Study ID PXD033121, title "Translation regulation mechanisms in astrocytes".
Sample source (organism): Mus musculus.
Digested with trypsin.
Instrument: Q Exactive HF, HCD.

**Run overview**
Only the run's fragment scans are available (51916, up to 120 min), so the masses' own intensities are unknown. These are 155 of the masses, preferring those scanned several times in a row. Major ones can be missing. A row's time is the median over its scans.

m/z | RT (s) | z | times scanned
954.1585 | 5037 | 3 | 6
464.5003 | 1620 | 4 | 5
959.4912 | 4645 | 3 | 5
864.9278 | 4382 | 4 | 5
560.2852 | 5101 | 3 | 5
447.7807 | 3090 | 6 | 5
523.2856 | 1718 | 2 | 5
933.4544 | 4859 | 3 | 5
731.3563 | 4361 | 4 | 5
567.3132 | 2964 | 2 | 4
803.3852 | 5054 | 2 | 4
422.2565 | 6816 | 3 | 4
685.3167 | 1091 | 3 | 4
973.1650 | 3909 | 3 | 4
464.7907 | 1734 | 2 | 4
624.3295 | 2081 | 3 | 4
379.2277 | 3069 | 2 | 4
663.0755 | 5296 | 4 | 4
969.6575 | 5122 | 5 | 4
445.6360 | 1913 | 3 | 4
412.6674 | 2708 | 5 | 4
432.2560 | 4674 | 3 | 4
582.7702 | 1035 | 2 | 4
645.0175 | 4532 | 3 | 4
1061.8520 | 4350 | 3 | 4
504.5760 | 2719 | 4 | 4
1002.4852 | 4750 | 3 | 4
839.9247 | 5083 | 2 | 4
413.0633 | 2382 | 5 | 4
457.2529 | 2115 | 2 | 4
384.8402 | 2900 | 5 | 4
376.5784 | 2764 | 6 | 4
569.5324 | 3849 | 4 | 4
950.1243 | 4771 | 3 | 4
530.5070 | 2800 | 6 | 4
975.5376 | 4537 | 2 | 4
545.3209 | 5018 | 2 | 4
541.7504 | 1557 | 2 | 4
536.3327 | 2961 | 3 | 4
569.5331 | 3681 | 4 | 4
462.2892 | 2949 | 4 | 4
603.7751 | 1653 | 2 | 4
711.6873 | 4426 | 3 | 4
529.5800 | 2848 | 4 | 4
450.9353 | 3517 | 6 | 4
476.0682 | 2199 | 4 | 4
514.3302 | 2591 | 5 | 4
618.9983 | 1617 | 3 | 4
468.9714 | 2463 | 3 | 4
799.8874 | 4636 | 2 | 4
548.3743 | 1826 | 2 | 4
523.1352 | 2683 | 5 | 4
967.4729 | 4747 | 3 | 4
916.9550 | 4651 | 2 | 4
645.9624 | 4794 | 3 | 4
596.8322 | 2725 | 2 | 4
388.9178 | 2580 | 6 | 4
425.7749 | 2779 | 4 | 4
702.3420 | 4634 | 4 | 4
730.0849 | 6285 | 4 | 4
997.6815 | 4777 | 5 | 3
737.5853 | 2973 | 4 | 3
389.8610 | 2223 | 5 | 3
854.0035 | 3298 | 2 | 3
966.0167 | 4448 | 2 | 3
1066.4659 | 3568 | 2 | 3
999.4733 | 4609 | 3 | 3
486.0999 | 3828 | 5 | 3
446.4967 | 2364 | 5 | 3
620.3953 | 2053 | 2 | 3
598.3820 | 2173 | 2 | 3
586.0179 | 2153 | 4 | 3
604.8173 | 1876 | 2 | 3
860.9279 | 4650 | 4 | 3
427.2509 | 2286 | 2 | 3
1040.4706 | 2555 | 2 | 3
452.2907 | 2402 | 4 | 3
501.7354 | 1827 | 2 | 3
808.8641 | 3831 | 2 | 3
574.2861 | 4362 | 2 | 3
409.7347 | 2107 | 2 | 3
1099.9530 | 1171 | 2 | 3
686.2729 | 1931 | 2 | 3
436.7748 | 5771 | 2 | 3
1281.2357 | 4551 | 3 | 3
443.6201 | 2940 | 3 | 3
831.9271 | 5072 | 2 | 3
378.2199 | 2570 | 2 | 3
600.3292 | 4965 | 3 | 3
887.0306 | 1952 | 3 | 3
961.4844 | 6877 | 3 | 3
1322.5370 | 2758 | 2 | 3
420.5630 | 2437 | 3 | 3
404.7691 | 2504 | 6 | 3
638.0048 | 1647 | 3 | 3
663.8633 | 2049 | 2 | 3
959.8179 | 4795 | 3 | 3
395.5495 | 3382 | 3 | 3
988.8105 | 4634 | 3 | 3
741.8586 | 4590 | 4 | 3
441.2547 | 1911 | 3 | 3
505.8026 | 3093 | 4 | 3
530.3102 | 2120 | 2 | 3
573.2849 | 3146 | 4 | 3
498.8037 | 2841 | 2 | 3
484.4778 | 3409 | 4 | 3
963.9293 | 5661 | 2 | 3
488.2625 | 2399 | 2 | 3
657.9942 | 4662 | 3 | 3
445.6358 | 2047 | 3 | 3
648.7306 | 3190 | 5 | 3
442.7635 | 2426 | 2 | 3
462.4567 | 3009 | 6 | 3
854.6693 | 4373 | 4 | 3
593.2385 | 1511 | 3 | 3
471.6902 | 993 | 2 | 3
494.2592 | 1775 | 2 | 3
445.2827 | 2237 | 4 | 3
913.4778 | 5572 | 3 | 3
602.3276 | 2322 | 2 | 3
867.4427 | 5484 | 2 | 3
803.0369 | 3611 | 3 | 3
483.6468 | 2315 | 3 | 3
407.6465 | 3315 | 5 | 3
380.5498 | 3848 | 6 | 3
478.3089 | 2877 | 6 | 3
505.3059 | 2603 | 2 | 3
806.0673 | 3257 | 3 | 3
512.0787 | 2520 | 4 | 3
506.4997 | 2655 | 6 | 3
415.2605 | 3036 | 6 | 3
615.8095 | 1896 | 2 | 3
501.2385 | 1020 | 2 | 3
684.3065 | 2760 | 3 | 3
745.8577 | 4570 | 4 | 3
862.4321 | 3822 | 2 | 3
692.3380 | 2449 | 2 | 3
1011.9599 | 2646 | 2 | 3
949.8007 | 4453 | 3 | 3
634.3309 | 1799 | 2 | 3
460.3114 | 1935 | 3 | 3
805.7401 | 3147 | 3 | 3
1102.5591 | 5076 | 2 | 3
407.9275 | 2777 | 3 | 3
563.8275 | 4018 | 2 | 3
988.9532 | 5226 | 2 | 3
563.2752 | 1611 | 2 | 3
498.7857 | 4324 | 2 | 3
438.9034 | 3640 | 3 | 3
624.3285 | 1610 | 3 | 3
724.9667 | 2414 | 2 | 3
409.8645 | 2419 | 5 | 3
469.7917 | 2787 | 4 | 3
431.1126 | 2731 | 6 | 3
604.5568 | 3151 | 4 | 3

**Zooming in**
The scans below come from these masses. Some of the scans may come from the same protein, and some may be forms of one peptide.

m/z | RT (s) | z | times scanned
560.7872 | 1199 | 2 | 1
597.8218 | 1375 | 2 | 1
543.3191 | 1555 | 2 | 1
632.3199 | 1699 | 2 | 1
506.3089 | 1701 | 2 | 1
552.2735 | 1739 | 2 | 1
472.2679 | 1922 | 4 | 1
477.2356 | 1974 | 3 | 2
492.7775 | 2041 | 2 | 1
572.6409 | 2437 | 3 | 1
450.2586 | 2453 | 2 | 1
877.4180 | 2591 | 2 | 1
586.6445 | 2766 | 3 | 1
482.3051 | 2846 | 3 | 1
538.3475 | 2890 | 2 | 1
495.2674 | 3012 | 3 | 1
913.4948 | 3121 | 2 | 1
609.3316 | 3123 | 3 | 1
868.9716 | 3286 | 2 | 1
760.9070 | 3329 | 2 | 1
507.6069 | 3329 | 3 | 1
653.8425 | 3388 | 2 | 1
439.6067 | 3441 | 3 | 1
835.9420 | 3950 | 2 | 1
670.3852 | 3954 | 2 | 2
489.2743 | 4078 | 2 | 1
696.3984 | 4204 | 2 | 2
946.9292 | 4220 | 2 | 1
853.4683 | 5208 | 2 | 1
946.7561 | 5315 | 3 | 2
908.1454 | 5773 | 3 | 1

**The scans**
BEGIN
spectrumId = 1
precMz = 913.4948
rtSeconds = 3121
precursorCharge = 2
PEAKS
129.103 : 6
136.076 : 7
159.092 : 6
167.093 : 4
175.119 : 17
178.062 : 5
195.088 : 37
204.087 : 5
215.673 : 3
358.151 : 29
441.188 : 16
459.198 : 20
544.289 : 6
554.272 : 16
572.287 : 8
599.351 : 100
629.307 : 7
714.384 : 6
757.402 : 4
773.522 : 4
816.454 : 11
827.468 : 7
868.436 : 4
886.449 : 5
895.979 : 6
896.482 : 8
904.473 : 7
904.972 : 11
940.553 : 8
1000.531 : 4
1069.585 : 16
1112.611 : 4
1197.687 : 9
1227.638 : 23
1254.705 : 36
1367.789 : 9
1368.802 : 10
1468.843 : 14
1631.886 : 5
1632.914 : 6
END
Peak assignments:
immonium Y	136.076
a2+	167.093
y1+	175.119
b2+	195.088
b3+	358.151
b4-H2O+	441.188
b4+	459.198
a5+	544.289
b5-H2O+	554.272
b5+	572.287
y5+	599.351
b6+	629.307
y6+	714.384
b7+	757.402
y14++	816.454
y7+	827.468
b8-H2O+	868.436
b8+	886.449
precursor-NH3++	904.972
y8+	940.553
y9+	1069.585
b10+	1112.611
y10+	1197.687
b11+	1227.638
y11+	1254.705
y12+	1367.789
y12+ isotope	1368.802
y13+	1468.843
y14+	1631.886
Proposed peptides:
1. GHYTIGKEIIDPVLDR (secure)

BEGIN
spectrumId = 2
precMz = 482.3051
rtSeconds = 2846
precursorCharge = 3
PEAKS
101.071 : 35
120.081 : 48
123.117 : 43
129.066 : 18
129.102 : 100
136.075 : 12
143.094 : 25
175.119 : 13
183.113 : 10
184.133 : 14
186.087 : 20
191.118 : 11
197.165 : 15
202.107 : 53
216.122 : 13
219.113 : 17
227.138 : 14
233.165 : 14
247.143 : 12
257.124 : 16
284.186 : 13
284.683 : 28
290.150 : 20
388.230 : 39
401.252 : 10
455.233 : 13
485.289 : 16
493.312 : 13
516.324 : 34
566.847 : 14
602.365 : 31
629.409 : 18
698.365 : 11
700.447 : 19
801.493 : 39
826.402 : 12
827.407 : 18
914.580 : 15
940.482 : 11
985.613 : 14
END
Peak assignments:
immonium F	120.081
y1+	175.119
AFA internal	290.150
y4+	388.230
y8++	401.252
y10++	493.312
y5+	516.324
y11++	566.847
y12++	602.365
y6+	629.409
y7+	700.447
y8+	801.493
y9+	914.580
y10+	985.613
Proposed peptides:
1. KIAFAITAIKGVGR (secure)

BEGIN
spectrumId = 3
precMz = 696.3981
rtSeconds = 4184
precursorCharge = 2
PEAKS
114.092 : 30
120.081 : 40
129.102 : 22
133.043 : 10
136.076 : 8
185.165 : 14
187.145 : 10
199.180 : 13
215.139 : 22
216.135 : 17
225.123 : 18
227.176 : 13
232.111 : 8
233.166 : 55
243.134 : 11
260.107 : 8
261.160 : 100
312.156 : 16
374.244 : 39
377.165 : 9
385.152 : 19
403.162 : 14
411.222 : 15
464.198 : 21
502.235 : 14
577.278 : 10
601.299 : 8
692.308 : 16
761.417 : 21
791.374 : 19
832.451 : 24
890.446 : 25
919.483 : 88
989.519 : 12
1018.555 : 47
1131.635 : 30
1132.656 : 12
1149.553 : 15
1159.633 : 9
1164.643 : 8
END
Peak assignments:
immonium F	120.081
LL-CO internal	199.180
y2-H2O+	215.139
LL internal	227.176
a2+	233.166
b2+	261.160
b3+	374.244
y7+	761.417
y8+	832.451
y9+	919.483
y10+	1018.555
y11+	1131.635
Proposed peptides:
1. FLLVSAGDRVTIT (secure)

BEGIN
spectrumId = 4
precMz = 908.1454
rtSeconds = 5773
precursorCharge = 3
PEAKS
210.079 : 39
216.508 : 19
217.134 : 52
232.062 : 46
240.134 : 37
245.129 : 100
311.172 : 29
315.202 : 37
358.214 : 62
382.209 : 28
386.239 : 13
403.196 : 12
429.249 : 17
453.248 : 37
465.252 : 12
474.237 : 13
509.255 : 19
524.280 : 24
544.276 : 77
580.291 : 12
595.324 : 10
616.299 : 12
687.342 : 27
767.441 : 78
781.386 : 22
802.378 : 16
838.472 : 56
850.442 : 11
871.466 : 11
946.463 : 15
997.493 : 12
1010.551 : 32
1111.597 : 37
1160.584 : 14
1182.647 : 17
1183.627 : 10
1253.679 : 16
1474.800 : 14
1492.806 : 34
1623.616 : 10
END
Peak assignments:
a2+	217.134
AAP internal	240.134
b2+	245.129
AAAP internal	311.172
y3+	315.202
b3+	358.214
PAAAA internal	382.209
y4+	386.239
PSAF internal	403.196
b4+	429.249
PAAAAA internal	453.248
PSAFA internal	474.237
b5+	544.276
y9+	767.441
b8-H2O+	781.386
y10+	838.472
b9+	946.463
y12+	1010.551
y13+	1111.597
y14+	1182.647
y15+	1253.679
y18-H2O+	1474.800
y18+	1492.806
Proposed peptides:
1. [+26.0157]-AFLADPSAFAAAAPAAAATTAAPAAAAAPAK (uncertain)

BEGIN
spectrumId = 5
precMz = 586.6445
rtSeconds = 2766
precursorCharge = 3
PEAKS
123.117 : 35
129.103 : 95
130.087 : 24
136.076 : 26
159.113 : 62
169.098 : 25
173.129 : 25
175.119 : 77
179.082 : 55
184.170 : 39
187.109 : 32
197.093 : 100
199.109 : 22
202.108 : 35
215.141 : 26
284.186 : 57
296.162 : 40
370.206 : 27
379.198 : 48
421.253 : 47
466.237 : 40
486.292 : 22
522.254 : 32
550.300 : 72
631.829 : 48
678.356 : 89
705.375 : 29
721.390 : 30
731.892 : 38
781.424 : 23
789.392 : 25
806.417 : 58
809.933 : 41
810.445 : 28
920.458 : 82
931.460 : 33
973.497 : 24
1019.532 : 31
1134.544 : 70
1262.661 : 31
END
Peak assignments:
a2+	169.098
y1+	175.119
b2-H2O+	179.082
b2+	197.093
b3+	296.162
b7++	370.206
b4-H2O+	379.198
y3+	421.253
y4+	550.300
y10++	631.829
y5+	678.356
b7-H2O+	721.390
y12++	731.892
y13++	781.424
y6-NH3+	789.392
y6+	806.417
y14++	809.933
y7+	920.458
y8+	1019.532
y9+	1134.544
y10+	1262.661
Proposed peptides:
1. [+42.0106]-PGVTVKDVNQQEFVR (secure)

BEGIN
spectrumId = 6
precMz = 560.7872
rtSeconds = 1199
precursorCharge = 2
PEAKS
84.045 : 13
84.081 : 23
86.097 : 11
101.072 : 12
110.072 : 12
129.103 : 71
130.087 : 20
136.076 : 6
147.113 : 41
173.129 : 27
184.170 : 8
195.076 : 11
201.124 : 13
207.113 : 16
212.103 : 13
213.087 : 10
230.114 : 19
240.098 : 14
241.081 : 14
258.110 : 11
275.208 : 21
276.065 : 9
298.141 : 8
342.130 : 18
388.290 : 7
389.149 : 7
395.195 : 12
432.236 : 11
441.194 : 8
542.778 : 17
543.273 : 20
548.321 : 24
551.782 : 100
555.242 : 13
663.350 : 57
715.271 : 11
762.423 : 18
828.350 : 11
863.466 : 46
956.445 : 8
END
Peak assignments:
immonium E-H2O	84.045
immonium K-NH3	84.081
immonium L/I	86.097
a1+	101.072
y1-H2O+	129.103
y1-NH3+	130.087
y1+	147.113
TV-CO internal	173.129
TV internal	201.124
a2+	230.114
b2-H2O+	240.098
b2-NH3+	241.081
b2+	258.110
y2+	275.208
DC[+57.0215] internal	276.065
b3-NH3+	342.130
y3+	388.290
DC[+57.0215]L internal	389.149
y7++	432.236
b4-NH3+	441.194
y4+	548.321
precursor-H2O++	551.782
b5-H2O+	555.242
y5+	663.350
b6-H2O+	715.271
y6+	762.423
b7-H2O+	828.350
y7+	863.466
b8-H2O+	956.445
Proposed peptides:
1. QETVDC[+57.0215]LKK (secure)

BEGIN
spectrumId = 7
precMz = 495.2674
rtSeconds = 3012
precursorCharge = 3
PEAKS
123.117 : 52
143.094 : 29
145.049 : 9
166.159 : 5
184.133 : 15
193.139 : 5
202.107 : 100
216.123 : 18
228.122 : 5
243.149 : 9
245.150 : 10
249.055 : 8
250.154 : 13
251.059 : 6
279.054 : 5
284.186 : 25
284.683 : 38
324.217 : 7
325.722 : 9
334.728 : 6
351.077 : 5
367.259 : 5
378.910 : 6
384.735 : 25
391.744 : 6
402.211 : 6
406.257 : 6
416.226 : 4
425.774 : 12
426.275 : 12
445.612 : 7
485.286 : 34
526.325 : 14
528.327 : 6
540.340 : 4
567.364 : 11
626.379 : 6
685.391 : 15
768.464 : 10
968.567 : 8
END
Peak assignments: no ion series assigned
Proposed peptides:
1. [+42.0106]-DLDRIAGQVAAANK (outside chance)
2. DLDRIAGQVAAANK[+42.0106] (outside chance)
Positional isomers that this scan does not fully resolve.

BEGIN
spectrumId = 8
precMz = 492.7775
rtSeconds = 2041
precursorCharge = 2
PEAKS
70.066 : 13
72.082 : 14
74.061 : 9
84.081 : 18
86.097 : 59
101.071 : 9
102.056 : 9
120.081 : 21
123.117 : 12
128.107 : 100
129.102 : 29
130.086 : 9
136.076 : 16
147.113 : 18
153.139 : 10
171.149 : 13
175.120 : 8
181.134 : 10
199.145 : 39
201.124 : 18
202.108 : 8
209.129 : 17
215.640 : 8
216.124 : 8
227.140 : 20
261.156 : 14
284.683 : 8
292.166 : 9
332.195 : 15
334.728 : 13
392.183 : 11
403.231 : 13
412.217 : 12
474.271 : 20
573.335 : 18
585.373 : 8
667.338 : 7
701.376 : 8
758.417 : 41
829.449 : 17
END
Peak assignments:
immonium V	72.082
immonium K-NH3	84.081
immonium L/I	86.097
immonium Q	101.071
a1+	128.107
y1-H2O+	129.102
y1-NH3+	130.086
y1+	147.113
a2+	199.145
b2-H2O+	209.129
b2+	227.140
y2+	261.156
y3+	332.195
y4+	403.231
b4+	412.217
y5+	474.271
y6+	573.335
y8+	758.417
y9+	829.449
Proposed peptides:
1. [+42.0106]-IAGQVAAANK (probable)

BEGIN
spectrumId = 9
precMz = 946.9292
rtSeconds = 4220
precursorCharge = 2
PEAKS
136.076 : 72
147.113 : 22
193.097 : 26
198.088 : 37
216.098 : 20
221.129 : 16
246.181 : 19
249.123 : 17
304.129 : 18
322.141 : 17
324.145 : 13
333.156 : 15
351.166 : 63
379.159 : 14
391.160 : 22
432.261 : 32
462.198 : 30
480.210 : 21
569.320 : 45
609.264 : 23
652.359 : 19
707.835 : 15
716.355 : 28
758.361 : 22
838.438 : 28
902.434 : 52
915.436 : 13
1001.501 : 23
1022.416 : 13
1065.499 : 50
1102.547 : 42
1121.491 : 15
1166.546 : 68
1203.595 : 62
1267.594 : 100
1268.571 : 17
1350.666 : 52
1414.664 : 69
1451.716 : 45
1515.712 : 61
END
Peak assignments:
immonium Y	136.076
y1+	147.113
b3-H2O+	198.088
b3+	216.098
y2+	246.181
a4+	351.166
b4+	379.159
y3+	432.261
y4+	569.320
y5-CH4SO+	652.359
y5+	716.355
y6-CH4SO+	838.438
y6+	902.434
y7-CH4SO+	1001.501
y7+	1065.499
Proposed peptides:
1. ASGYSFTNYWM[+15.9949]HWVK (uncertain)
2. ASGYTFTDYWMHWVK via the M+1 peak (outside chance)
More than one peptide fits the precursor and some of the fragments.

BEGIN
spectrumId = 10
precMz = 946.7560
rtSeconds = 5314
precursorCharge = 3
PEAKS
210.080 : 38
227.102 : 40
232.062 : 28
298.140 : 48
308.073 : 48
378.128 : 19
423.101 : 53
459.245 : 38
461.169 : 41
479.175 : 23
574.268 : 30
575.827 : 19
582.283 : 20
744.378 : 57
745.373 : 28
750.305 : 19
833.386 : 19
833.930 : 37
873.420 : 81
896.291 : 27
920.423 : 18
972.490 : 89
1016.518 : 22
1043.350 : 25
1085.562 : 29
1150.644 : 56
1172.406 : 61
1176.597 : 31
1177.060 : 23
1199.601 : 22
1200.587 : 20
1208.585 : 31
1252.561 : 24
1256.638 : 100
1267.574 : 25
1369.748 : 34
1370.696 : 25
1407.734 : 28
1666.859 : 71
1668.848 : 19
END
Peak assignments:
EP internal	227.102
PEA internal	298.140
b2+	308.073
b3+	423.101
y3+	459.245
y4+	574.268
y6+	744.378
y15++	833.930
y7+	873.420
b8+	896.291
y8+	972.490
b9+	1043.350
y9+	1085.562
b10+	1172.406
y22++	1208.585
y11+	1256.638
y15+	1666.859
Proposed peptides:
1. M[+15.9949]C[+57.0215]DPGM[+15.9949]TAFEPEALGNLVEGLDFHR (secure)

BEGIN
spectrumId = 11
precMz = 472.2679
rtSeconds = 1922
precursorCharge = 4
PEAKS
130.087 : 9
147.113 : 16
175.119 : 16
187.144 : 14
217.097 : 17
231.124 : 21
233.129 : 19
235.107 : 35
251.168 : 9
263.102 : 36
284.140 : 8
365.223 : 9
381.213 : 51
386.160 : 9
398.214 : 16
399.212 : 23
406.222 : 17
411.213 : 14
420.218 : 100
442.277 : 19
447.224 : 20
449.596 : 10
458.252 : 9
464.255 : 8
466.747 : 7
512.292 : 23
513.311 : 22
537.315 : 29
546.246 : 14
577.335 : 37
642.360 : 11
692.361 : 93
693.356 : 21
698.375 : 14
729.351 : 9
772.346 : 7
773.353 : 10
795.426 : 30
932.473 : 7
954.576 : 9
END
Peak assignments:
y1+	175.119
y6++	398.214
y3+	399.212
b4+	442.277
y7++	466.747
y4+	512.292
b5+	513.311
b10-H2O++	537.315
b6+	642.360
y5+	698.375
y6+	795.426
y7+	932.473
b9+	954.576
Proposed peptides:
1. RITAAEALKHPWISHR (secure)

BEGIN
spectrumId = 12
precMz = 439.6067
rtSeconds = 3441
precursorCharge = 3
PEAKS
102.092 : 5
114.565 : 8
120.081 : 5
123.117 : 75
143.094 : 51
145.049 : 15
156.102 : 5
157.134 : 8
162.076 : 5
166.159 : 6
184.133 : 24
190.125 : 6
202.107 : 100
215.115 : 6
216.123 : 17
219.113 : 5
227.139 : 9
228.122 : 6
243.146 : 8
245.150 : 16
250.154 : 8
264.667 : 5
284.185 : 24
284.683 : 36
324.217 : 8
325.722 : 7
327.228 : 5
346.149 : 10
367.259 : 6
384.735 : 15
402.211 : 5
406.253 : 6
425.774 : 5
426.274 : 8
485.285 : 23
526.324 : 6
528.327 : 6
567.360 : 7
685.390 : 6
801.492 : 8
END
Peak assignments:
immonium F	120.081
a2+	157.134
y2-NH3+	215.115
y5-NH3++	250.154
b10-NH3++	485.285
b8+	801.492
Proposed peptides:
1. IAFAITAIKGVGR (uncertain)

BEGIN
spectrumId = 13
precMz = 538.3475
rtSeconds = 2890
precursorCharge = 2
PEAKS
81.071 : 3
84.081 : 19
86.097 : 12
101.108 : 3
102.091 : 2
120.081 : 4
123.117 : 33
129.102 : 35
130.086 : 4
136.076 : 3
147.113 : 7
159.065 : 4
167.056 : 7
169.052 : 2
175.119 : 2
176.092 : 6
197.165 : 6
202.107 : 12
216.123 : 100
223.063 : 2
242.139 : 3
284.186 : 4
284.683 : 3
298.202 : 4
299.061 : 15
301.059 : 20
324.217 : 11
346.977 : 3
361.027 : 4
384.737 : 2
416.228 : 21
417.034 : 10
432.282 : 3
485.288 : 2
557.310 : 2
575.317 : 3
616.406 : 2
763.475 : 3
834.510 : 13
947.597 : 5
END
Against scan 2, the neutral mass is about 369.21 Da lighter. Moved by the same mass: that scan's y5+ to 147.113 (y1+ here), y8+ to 432.282 (y4+ here), y10+ to 616.406 (y6+ here).
Peak assignments:
immonium K-NH3	84.081
immonium L/I	86.097
a1+	101.108
immonium F	120.081
y1-H2O+	129.102
y1-NH3+	130.086
y1+	147.113
y4+	432.282
y6+	616.406
y7+	763.475
y8+	834.510
y9+	947.597
Proposed peptides:
1. KIAFAITAIK (probable)

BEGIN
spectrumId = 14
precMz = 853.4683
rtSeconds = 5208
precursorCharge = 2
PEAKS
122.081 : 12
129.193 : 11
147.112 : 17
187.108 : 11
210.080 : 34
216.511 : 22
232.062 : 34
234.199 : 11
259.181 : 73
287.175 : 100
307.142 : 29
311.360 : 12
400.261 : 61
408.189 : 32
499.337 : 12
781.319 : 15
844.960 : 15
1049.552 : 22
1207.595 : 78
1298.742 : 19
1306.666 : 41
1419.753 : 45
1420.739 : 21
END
Peak assignments:
y1+	147.112
VS internal	187.108
a2+	259.181
b2+	287.175
y2+	307.142
b3+	400.261
y3+	408.189
b4+	499.337
precursor-NH3++	844.960
y9+	1049.552
y11+	1207.595
b12+	1298.742
y12+	1306.666
y13+	1419.753
Proposed peptides:
1. [+26.0157]-FLLVSAGDRVTITC[+57.0215]K (probable)

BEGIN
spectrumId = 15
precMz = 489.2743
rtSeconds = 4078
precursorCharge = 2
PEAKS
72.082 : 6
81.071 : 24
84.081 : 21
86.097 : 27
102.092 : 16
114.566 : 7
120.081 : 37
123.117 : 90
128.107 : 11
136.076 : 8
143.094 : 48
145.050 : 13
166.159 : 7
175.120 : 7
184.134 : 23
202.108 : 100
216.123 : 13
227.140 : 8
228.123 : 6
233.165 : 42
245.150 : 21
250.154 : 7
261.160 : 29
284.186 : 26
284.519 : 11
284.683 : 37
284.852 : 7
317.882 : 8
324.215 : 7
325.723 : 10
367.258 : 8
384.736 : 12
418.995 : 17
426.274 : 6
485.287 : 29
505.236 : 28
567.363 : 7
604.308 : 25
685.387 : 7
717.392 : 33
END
Relative to scan 3, the neutral mass is about 414.25 Da lighter. Recurring here: that scan's b2+. Shifted by that mass: that scan's y9+ to 505.236 (y5+ here), y10+ to 604.308 (y6+ here), y11+ to 717.392 (y7+ here).
Peak assignments:
immonium V	72.082
immonium L/I	86.097
immonium F	120.081
y1+	175.120
a2+	233.165
b2+	261.160
y5+	505.236
y6+	604.308
y7+	717.392
Proposed peptides:
1. FLLVSAGDR (secure)

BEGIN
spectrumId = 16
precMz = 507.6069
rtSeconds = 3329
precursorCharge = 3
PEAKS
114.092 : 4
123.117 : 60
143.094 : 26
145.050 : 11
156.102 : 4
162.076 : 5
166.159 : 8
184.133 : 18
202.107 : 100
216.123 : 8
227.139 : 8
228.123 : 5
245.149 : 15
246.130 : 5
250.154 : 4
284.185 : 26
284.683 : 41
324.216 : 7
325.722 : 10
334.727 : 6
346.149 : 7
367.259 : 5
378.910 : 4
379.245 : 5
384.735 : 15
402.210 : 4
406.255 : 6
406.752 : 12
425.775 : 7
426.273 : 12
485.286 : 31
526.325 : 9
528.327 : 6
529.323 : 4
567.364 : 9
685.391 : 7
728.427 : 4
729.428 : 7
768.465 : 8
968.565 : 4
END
Peak assignments:
a1+	114.092
Proposed peptides:
1. [+42.0106]-VDEAVAVLQAHQAK (outside chance)
2. VDEAVAVLQAHQAK[+42.0106] (outside chance)
Positional isomers that this scan does not fully resolve.

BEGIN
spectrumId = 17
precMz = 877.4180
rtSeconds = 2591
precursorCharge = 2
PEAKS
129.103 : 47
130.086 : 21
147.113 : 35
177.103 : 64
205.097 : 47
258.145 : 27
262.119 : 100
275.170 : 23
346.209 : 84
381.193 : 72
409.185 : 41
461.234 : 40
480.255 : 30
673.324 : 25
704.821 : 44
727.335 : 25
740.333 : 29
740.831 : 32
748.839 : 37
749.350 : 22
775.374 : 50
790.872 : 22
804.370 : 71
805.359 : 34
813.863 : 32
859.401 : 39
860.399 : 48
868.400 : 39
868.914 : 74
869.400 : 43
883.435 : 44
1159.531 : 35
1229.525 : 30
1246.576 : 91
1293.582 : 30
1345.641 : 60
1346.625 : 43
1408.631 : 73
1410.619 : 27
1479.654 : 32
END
Peak assignments:
y1-H2O+	129.103
y1-NH3+	130.086
y1+	147.113
a2+	177.103
b2+	205.097
y2-NH3+	258.145
b3+	262.119
y2+	275.170
y3+	346.209
a4+	381.193
b4+	409.185
y4+	461.234
y11++	673.324
b12++	704.821
y6+	727.335
b13++	740.333
b13++ isotope	740.831
y13++	775.374
b14++	804.370
precursor-H2O++	868.400
precursor-NH3++	868.914
y7+	883.435
y9+	1159.531
y10+	1246.576
b11+	1293.582
y11+	1345.641
b12+	1408.631
b13+	1479.654
Proposed peptides:
1. GFGFVSFERHEDAQK (secure)

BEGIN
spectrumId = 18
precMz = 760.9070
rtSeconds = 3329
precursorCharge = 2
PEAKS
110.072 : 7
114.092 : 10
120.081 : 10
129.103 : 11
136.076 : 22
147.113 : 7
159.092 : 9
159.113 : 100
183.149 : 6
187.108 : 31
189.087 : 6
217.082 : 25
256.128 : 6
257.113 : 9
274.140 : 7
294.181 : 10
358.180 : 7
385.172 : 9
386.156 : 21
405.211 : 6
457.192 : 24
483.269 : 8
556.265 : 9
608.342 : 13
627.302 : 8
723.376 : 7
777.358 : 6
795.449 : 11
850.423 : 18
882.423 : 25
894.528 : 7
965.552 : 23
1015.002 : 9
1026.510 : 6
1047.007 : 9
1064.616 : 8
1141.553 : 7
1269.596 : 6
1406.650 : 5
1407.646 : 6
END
Peak assignments:
immonium H	110.072
a1+	114.092
y1-H2O+	129.103
y1+	147.113
b2+	257.113
b3+	386.156
b4+	457.192
y4+	483.269
b5+	556.265
b6+	627.302
y7+	795.449
y9+	965.552
y10+	1064.616
Proposed peptides:
1. [+42.0106]-VDEAVAVLQAHQAK (probable)

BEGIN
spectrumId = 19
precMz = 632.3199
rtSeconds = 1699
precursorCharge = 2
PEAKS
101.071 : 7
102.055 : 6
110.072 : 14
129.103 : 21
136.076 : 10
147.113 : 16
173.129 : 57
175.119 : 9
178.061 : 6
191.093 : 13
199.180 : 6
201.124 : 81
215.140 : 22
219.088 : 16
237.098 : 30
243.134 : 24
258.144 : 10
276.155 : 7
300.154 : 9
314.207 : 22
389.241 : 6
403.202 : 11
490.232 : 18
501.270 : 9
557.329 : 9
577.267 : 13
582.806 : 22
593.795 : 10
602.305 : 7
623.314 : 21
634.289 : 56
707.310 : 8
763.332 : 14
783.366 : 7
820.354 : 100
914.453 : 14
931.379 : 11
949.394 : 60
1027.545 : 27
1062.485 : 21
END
Peak assignments:
immonium E	102.055
immonium H	110.072
y1-H2O+	129.103
y1+	147.113
b2-H2O+	219.088
b2+	237.098
y2-H2O+	258.144
y2+	276.155
y3+	389.241
y5+	557.329
y10++	582.806
precursor-H2O++	623.314
b6+	707.310
y8+	914.453
y9+	1027.545
Proposed peptides:
1. [+42.0106]-GHLENNPALEK (favoured)

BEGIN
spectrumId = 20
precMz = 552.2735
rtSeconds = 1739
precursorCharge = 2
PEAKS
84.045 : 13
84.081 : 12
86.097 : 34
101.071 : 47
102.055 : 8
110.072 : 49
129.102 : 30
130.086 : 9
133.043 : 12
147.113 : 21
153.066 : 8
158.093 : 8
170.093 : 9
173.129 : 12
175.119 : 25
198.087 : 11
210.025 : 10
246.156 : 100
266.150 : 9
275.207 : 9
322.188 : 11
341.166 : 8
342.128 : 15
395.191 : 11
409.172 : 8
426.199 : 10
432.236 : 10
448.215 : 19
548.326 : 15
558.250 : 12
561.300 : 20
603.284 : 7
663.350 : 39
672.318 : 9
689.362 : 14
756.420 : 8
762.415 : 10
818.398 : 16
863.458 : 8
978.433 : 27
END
Compared with scan 6, the neutral mass is about 17.03 Da lighter. The peaks in common include that scan's y1+, y2+, y4+, y5+, y6+, y7+ and y7++.
Peak assignments:
a1+	84.045
immonium K-NH3	84.081
immonium L/I	86.097
immonium Q	101.071
immonium E	102.055
y1-H2O+	129.102
y1-NH3+	130.086
immonium C(cam)	133.043
y1+	147.113
y4-NH3++	266.150
y2+	275.207
b3+	342.128
y7++	432.236
y4+	548.326
y5+	663.350
y6+	762.415
y7+	863.458
Proposed peptides:
1. [-17.0265]-QETVDC[+57.0215]LKK (secure)

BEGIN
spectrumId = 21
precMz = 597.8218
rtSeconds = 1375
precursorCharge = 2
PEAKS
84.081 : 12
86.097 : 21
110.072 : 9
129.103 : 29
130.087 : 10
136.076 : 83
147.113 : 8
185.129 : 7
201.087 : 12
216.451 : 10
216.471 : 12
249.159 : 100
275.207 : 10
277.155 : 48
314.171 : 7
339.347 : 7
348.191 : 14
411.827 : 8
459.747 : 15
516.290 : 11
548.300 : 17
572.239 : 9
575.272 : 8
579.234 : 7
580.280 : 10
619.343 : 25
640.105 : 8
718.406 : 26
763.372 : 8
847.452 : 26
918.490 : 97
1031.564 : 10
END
Peak assignments:
immonium K-NH3	84.081
immonium L/I	86.097
y1-H2O+	129.103
y1-NH3+	130.087
immonium Y	136.076
y1+	147.113
LA internal	185.129
AE internal	201.087
a2+	249.159
y2+	275.207
b2+	277.155
LAE internal	314.171
b3+	348.191
y9++	459.747
y10++	516.290
y5+	548.300
y6+	619.343
y7+	718.406
y8+	847.452
y9+	918.490
y10+	1031.564
Proposed peptides:
1. YLAEVASGEKK (secure)

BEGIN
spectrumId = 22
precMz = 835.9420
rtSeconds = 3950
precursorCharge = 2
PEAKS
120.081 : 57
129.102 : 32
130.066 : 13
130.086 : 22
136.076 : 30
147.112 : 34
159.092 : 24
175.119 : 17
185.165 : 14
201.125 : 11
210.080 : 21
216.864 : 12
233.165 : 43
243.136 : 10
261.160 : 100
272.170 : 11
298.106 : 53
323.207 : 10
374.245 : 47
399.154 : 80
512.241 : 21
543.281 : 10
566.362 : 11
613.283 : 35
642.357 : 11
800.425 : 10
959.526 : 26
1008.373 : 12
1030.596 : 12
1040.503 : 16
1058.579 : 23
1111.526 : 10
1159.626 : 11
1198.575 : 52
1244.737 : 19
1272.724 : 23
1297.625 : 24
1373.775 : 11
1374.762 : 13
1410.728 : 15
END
Relative to scan 3, the neutral mass is about 279.09 Da heavier. Recurring here: that scan's b2+ and b3+. Shifted by that mass: scan 3's y7+ to 1040.503 (y9+ here), y8+ to 1111.526 (y10+ here), y9+ to 1198.575 (y11+ here), y10+ to 1297.625 (y12+ here), y11+ to 1410.728 (y13+ here).
Peak assignments:
immonium F	120.081
y1-H2O+	129.102
y1-NH3+	130.086
y1+	147.112
VT internal	201.125
a2+	233.165
b2+	261.160
y2+	298.106
b3+	374.245
y3+	399.154
y4+	512.241
y5+	613.283
b9+	959.526
a10+	1030.596
y9+	1040.503
b10+	1058.579
y10+	1111.526
b11+	1159.626
y11+	1198.575
a12+	1244.737
b12+	1272.724
y12+	1297.625
b13+	1373.775
y13+	1410.728
Proposed peptides:
1. FLLVSAGDRVTITC[+47.9847]K (probable)

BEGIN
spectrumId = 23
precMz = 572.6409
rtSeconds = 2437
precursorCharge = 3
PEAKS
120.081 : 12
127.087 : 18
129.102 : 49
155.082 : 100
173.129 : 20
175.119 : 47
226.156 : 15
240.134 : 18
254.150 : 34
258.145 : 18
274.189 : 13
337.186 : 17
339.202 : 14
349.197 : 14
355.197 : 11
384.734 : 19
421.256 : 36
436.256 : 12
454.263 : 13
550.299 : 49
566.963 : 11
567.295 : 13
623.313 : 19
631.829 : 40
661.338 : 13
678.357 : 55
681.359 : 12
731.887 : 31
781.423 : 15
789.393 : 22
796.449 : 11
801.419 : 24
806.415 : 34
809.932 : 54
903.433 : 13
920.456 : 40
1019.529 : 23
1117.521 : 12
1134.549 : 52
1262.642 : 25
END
Against scan 5, the neutral mass is about 42.01 Da lighter. Recurring here: scan 5's y7+, y8+, y9+, y10+, y10++, y12++, y13++ and y14++. Moved by the same mass, divided by the ion's charge: that scan's b2+ to 155.082, b3+ to 254.150, b7++ to 349.197.
Peak assignments:
immonium F	120.081
a2+	127.087
b2+	155.082
y1+	175.119
a3+	226.156
GVT-H2O internal	240.134
b3+	254.150
GVT internal	258.145
y2+	274.189
b4-H2O+	337.186
b7++	349.197
b4+	355.197
y3+	421.256
b5-H2O+	436.256
b5+	454.263
y4+	550.299
precursor-NH3+++	566.963
precursor-NH3+++ isotope	567.295
y10-NH3++	623.313
y10++	631.829
y5+	678.357
y11++	681.359
y12++	731.887
y13++	781.423
y6-NH3+	789.393
b8+	796.449
y14-NH3++	801.419
y6+	806.415
y14++	809.932
y7-NH3+	903.433
y7+	920.456
y8+	1019.529
y9-NH3+	1117.521
y9+	1134.549
y10+	1262.642
Proposed peptides:
1. PGVTVKDVNQQEFVR (secure)

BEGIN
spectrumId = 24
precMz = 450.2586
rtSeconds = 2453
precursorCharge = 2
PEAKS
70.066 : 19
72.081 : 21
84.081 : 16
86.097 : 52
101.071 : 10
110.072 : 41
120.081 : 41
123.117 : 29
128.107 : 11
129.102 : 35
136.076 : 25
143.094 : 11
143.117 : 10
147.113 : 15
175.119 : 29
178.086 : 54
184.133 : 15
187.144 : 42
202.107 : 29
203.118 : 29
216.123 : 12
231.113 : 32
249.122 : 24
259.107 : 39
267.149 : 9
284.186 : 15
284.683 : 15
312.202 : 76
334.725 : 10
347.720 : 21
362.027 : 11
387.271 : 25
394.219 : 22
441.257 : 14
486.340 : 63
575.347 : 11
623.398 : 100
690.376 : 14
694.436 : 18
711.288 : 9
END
Peak assignments:
immonium V	72.081
immonium L/I	86.097
immonium H	110.072
immonium Y	136.076
y1+	175.119
a1+	178.086
a2+	249.122
b2-H2O+	259.107
y5++	312.202
y6++	347.720
y3+	387.271
precursor-H2O++	441.257
y4+	486.340
y5+	623.398
y6+	694.436
Proposed peptides:
1. [+42.0106]-YAHVVLR (probable)

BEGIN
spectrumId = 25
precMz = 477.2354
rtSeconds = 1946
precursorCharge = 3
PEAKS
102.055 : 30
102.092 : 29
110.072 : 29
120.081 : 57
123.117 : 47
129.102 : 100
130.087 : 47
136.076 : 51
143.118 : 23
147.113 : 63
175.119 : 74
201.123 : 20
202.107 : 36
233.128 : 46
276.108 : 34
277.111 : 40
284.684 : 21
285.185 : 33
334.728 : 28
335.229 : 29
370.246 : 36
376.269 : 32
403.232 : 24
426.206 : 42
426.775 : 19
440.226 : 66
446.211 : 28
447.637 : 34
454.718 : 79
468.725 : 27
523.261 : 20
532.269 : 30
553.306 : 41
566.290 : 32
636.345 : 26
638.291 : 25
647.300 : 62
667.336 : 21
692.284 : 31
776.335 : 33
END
Peak assignments:
immonium E	102.055
y1+	175.119
y3+	403.232
b4+	440.226
y4+	532.269
b5+	553.306
b6-H2O+	636.345
y5+	647.300
y6+	776.335
Proposed peptides:
1. [+26.0157]-RAGELTEDEVER (favoured)

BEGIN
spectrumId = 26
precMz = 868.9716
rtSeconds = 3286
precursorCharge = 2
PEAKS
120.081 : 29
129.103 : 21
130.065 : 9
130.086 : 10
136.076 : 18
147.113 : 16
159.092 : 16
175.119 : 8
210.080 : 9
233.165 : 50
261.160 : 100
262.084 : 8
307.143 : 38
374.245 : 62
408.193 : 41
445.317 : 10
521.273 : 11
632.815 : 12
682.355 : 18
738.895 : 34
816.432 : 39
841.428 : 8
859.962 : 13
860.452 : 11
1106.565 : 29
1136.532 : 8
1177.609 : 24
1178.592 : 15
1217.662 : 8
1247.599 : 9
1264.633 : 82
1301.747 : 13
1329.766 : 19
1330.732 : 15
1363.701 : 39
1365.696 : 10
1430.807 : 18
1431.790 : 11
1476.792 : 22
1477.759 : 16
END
Against scan 14, this peptide measures about 31.01 Da heavier. The peaks in common include that scan's y1+, y2+ and y3+. Moved by the same mass: that scan's b12+ to 1329.766.
Peak assignments:
immonium F	120.081
y1-H2O+	129.103
y1-NH3+	130.086
y1+	147.113
a2+	233.165
b2+	261.160
TC[+57.0215] internal	262.084
y2+	307.143
b3+	374.245
y3+	408.193
y4+	521.273
y11++	632.815
y12++	682.355
y13++	738.895
precursor-H2O++	859.962
b8+	860.452
y9+	1106.565
y10+	1177.609
y11-NH3+	1247.599
y11+	1264.633
b12+	1329.766
y12+	1363.701
b13+	1430.807
y13+	1476.792
Proposed peptides:
1. FLLVSAGD[+57.0215]RVTITC[+57.0215]K (favoured)

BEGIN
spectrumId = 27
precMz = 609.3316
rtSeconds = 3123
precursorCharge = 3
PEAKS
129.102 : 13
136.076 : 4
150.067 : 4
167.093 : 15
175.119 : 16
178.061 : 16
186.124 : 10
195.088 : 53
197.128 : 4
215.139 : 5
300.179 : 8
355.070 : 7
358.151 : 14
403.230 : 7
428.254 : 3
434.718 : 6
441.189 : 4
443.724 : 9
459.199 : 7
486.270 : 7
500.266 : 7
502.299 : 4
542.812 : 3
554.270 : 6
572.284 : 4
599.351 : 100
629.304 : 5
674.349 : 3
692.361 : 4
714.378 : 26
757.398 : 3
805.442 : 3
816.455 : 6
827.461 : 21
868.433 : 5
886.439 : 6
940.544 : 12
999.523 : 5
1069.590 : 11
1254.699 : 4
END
The same neutral mass as scan 1, at another charge and at about the same time. Shared peaks include scan 1's y1+, y5+, y6+, y7+, y8+, y9+, y11+ and y14++.
Peak assignments:
immonium Y	136.076
a2+	167.093
y1+	175.119
GK internal	186.124
b2+	195.088
PV internal	197.128
TI internal	215.139
y5++	300.179
b3+	358.151
y3+	403.230
IGKE internal	428.254
b8-H2O++	434.718
b4-H2O+	441.189
b8++	443.724
b4+	459.199
b9++	500.266
y4+	502.299
b5-H2O+	554.270
b5+	572.284
y5+	599.351
b6+	629.304
y6+	714.378
b7+	757.398
y14++	816.455
y7+	827.461
b8-H2O+	868.433
b8+	886.439
y8+	940.544
b9+	999.523
y9+	1069.590
y11+	1254.699
Proposed peptides:
1. GHYTIGKEIIDPVLDR (secure)

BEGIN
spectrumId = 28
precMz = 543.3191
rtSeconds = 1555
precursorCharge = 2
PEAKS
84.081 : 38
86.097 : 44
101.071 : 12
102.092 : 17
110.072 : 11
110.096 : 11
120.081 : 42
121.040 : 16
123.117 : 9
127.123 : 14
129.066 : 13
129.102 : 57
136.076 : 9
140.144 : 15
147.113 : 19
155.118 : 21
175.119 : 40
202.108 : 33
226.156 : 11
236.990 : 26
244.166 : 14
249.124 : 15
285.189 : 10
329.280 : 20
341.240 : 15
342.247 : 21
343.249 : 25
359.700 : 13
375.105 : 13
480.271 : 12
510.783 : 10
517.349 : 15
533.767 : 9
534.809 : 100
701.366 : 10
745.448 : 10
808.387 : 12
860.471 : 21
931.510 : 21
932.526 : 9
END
Peak assignments:
immonium K-NH3	84.081
immonium L/I	86.097
a1+	127.123
b1+	155.118
y1+	175.119
b2+	226.156
y4+	517.349
precursor-NH3++	534.809
y6+	745.448
y7+	860.471
y8+	931.510
Proposed peptides:
1. [+26.0157]-KADIDLTKR (favoured)

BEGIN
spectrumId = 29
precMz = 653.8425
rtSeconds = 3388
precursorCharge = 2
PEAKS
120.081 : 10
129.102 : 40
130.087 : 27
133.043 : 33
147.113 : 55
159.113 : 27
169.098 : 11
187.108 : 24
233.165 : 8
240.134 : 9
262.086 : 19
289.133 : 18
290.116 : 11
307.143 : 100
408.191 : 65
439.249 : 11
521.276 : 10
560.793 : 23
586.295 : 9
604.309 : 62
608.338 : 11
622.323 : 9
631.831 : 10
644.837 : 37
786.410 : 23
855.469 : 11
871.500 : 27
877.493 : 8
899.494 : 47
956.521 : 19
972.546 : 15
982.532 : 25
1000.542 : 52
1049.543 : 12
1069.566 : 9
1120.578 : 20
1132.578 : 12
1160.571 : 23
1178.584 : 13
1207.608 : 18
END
Against scan 14, the neutral mass is about 399.25 Da lighter. Recurring here: scan 14's y1+, y2+, y3+, y9+ and y11+. Moved by the same mass: scan 14's b12+ to 899.494 (b9+ here).
Peak assignments:
y1-H2O+	129.102
y1-NH3+	130.087
immonium C(cam)	133.043
y1+	147.113
a2+	159.113
b2-H2O+	169.098
b2+	187.108
b3-H2O+	240.134
TC[+57.0215] internal	262.086
y2-H2O+	289.133
y2-NH3+	290.116
y2+	307.143
y3+	408.191
y7++	439.249
y4+	521.276
y10++	560.793
b6+	586.295
y11++	604.309
y5+	622.323
precursor-H2O++	644.837
b8+	786.410
a9+	871.500
y7+	877.493
b9+	899.494
a10+	972.546
b10-H2O+	982.532
b10+	1000.542
y9+	1049.543
y10+	1120.578
a11+	1132.578
b11+	1160.571
y11+	1207.608
Proposed peptides:
1. VSAGDRVTITC[+57.0215]K (secure)

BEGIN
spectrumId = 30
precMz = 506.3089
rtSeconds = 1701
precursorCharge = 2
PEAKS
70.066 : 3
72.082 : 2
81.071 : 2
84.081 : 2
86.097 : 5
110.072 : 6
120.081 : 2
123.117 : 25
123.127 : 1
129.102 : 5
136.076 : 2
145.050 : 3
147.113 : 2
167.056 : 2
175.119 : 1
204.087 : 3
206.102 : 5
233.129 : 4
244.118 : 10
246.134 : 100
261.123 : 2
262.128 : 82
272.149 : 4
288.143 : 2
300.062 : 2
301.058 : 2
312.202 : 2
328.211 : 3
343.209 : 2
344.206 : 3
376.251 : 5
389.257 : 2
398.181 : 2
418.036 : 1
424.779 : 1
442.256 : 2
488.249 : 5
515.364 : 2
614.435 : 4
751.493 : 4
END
Peak assignments:
immonium V	72.082
immonium K-NH3	84.081
immonium L/I	86.097
immonium H	110.072
y1-H2O+	129.102
immonium Y	136.076
y1+	147.113
a2+	233.129
b2+	261.123
y6++	376.251
b3+	398.181
y4+	515.364
y5+	614.435
y6+	751.493
Proposed peptides:
1. [+26.0157]-YAHVVLRK (outside chance)

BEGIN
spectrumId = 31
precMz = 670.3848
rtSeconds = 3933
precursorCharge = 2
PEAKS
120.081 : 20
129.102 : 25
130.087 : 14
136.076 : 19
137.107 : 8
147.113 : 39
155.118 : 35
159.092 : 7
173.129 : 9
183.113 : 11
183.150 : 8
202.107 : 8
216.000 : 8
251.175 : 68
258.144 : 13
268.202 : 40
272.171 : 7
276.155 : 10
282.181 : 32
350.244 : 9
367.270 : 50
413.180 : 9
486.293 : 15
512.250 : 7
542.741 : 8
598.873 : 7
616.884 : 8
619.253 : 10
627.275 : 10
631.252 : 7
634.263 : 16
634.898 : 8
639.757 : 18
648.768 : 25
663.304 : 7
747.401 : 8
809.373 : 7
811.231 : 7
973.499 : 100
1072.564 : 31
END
Peak assignments:
y1-H2O+	129.102
y1-NH3+	130.087
y1+	147.113
immonium W	159.092
b2-NH3+	251.175
b2+	268.202
b3-NH3+	350.244
b3+	367.270
PEW internal	413.180
VPEW internal	512.250
PEWVD internal	627.275
y6+	747.401
y8+	973.499
y9+	1072.564
Proposed peptides:
1. [+26.0157]-LKVPEWVDTVK (uncertain)

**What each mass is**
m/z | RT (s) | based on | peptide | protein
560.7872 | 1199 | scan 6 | QETVDC[+57.0215]LKK | Camk2a (or a close relative)
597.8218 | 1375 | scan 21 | YLAEVASGEKK | Ywhah
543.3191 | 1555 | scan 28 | [+26.0157]-KADIDLTKR (uncertain) | Rps18, if the peptide is right
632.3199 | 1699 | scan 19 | [+42.0106]-GHLENNPALEK (uncertain) | Rplp0, if the peptide is right
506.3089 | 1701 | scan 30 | [+26.0157]-YAHVVLRK (only a guess) | Rps18, if the peptide is right
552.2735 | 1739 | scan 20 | [-17.0265]-QETVDC[+57.0215]LKK | Camk2a (or a close relative)
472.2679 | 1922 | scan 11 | RITAAEALKHPWISHR | Camk2a
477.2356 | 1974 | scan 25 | [+26.0157]-RAGELTEDEVER (uncertain) | Rps18, if the peptide is right
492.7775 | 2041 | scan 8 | [+42.0106]-IAGQVAAANK | Rps19
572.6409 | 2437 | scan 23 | PGVTVKDVNQQEFVR | Rps19
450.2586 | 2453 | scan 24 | [+42.0106]-YAHVVLR | Rps18
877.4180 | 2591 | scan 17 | GFGFVSFERHEDAQK | Pabpc1
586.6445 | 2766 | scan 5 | [+42.0106]-PGVTVKDVNQQEFVR | Rps19
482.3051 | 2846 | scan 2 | KIAFAITAIKGVGR | Rps18
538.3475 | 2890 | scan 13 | KIAFAITAIK | Rps18
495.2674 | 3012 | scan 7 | [+42.0106]-DLDRIAGQVAAANK (only a guess) | Rps19, if the peptide is right
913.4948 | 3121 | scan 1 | GHYTIGKEIIDPVLDR | Tuba4a
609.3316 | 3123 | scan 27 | GHYTIGKEIIDPVLDR | Tuba4a
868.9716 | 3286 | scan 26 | FLLVSAGD[+57.0215]RVTITC[+57.0215]K (uncertain) | Igkv6-32, if the peptide is right
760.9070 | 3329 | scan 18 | [+42.0106]-VDEAVAVLQAHQAK | Pabpc1
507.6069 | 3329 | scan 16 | [+42.0106]-VDEAVAVLQAHQAK (only a guess) | Pabpc1, if the peptide is right
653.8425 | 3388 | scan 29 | VSAGDRVTITC[+57.0215]K | Igkv6-32
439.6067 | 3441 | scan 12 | IAFAITAIKGVGR (uncertain) | Rps18, if the peptide is right
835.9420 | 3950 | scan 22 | FLLVSAGDRVTITC[+47.9847]K | Igkv6-32
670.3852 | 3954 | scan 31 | [+26.0157]-LKVPEWVDTVK (only a guess) | Rps19, if the peptide is right
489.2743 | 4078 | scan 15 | FLLVSAGDR | Igkv6-32
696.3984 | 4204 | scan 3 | FLLVSAGDRVTIT | Igkv6-32
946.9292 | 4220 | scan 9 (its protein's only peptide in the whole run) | ASGYSFTNYWM[+15.9949]HWVK (uncertain) | IgG1 heavy chain VDJ region (X5J5F7), if the peptide is right (rests on one peptide)
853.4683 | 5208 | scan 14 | [+26.0157]-FLLVSAGDRVTITC[+57.0215]K | Igkv6-32
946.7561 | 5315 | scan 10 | M[+15.9949]C[+57.0215]DPGM[+15.9949]TAFEPEALGNLVEGLDFHR | Camk2a
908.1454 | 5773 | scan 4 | [+26.0157]-AFLADPSAFAAAAPAAAATTAAPAAAAAPAK (only a guess) | Rplp0, if the peptide is right

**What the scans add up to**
- Scans 2, 13 and 24: 3 peptides of Small ribosomal subunit protein uS13 (Rps18, P62270). These scans cover residues 25-38 and 40-46 of its 152 residues. Scans 12, 25, 28 and 30 may belong here too.
- Scans 3, 14, 15, 22 and 29: 4 peptides of Immunoglobulin kappa variable 6-32 (Igkv6-32, A0A140T8N9). These scans cover residues 30-44 of its 115 residues. Scan 26 may belong here too.
- Scans 5, 8 and 23: 2 peptides of Small ribosomal subunit protein eS19 (Rps19, Q9CZX8). These scans cover residues 2-16 and 134-143 of its 145 residues. Scans 7 and 31 may belong here too.
- Scans 6, 10, 11 and 20: 3 peptides of Calcium/calmodulin-dependent protein kinase type II subunit alpha (Camk2a, P11798). These scans cover residues 259-274, 284-292 and 372-396 of its 478 residues. 1 of the peptides could also come from a close relative.
- Scans 17 and 18: 2 peptides of Polyadenylate-binding protein 1 (Pabpc1, P29341). These scans cover residues 232-246 and 607-620 of its 636 residues. Scan 16 may belong here too.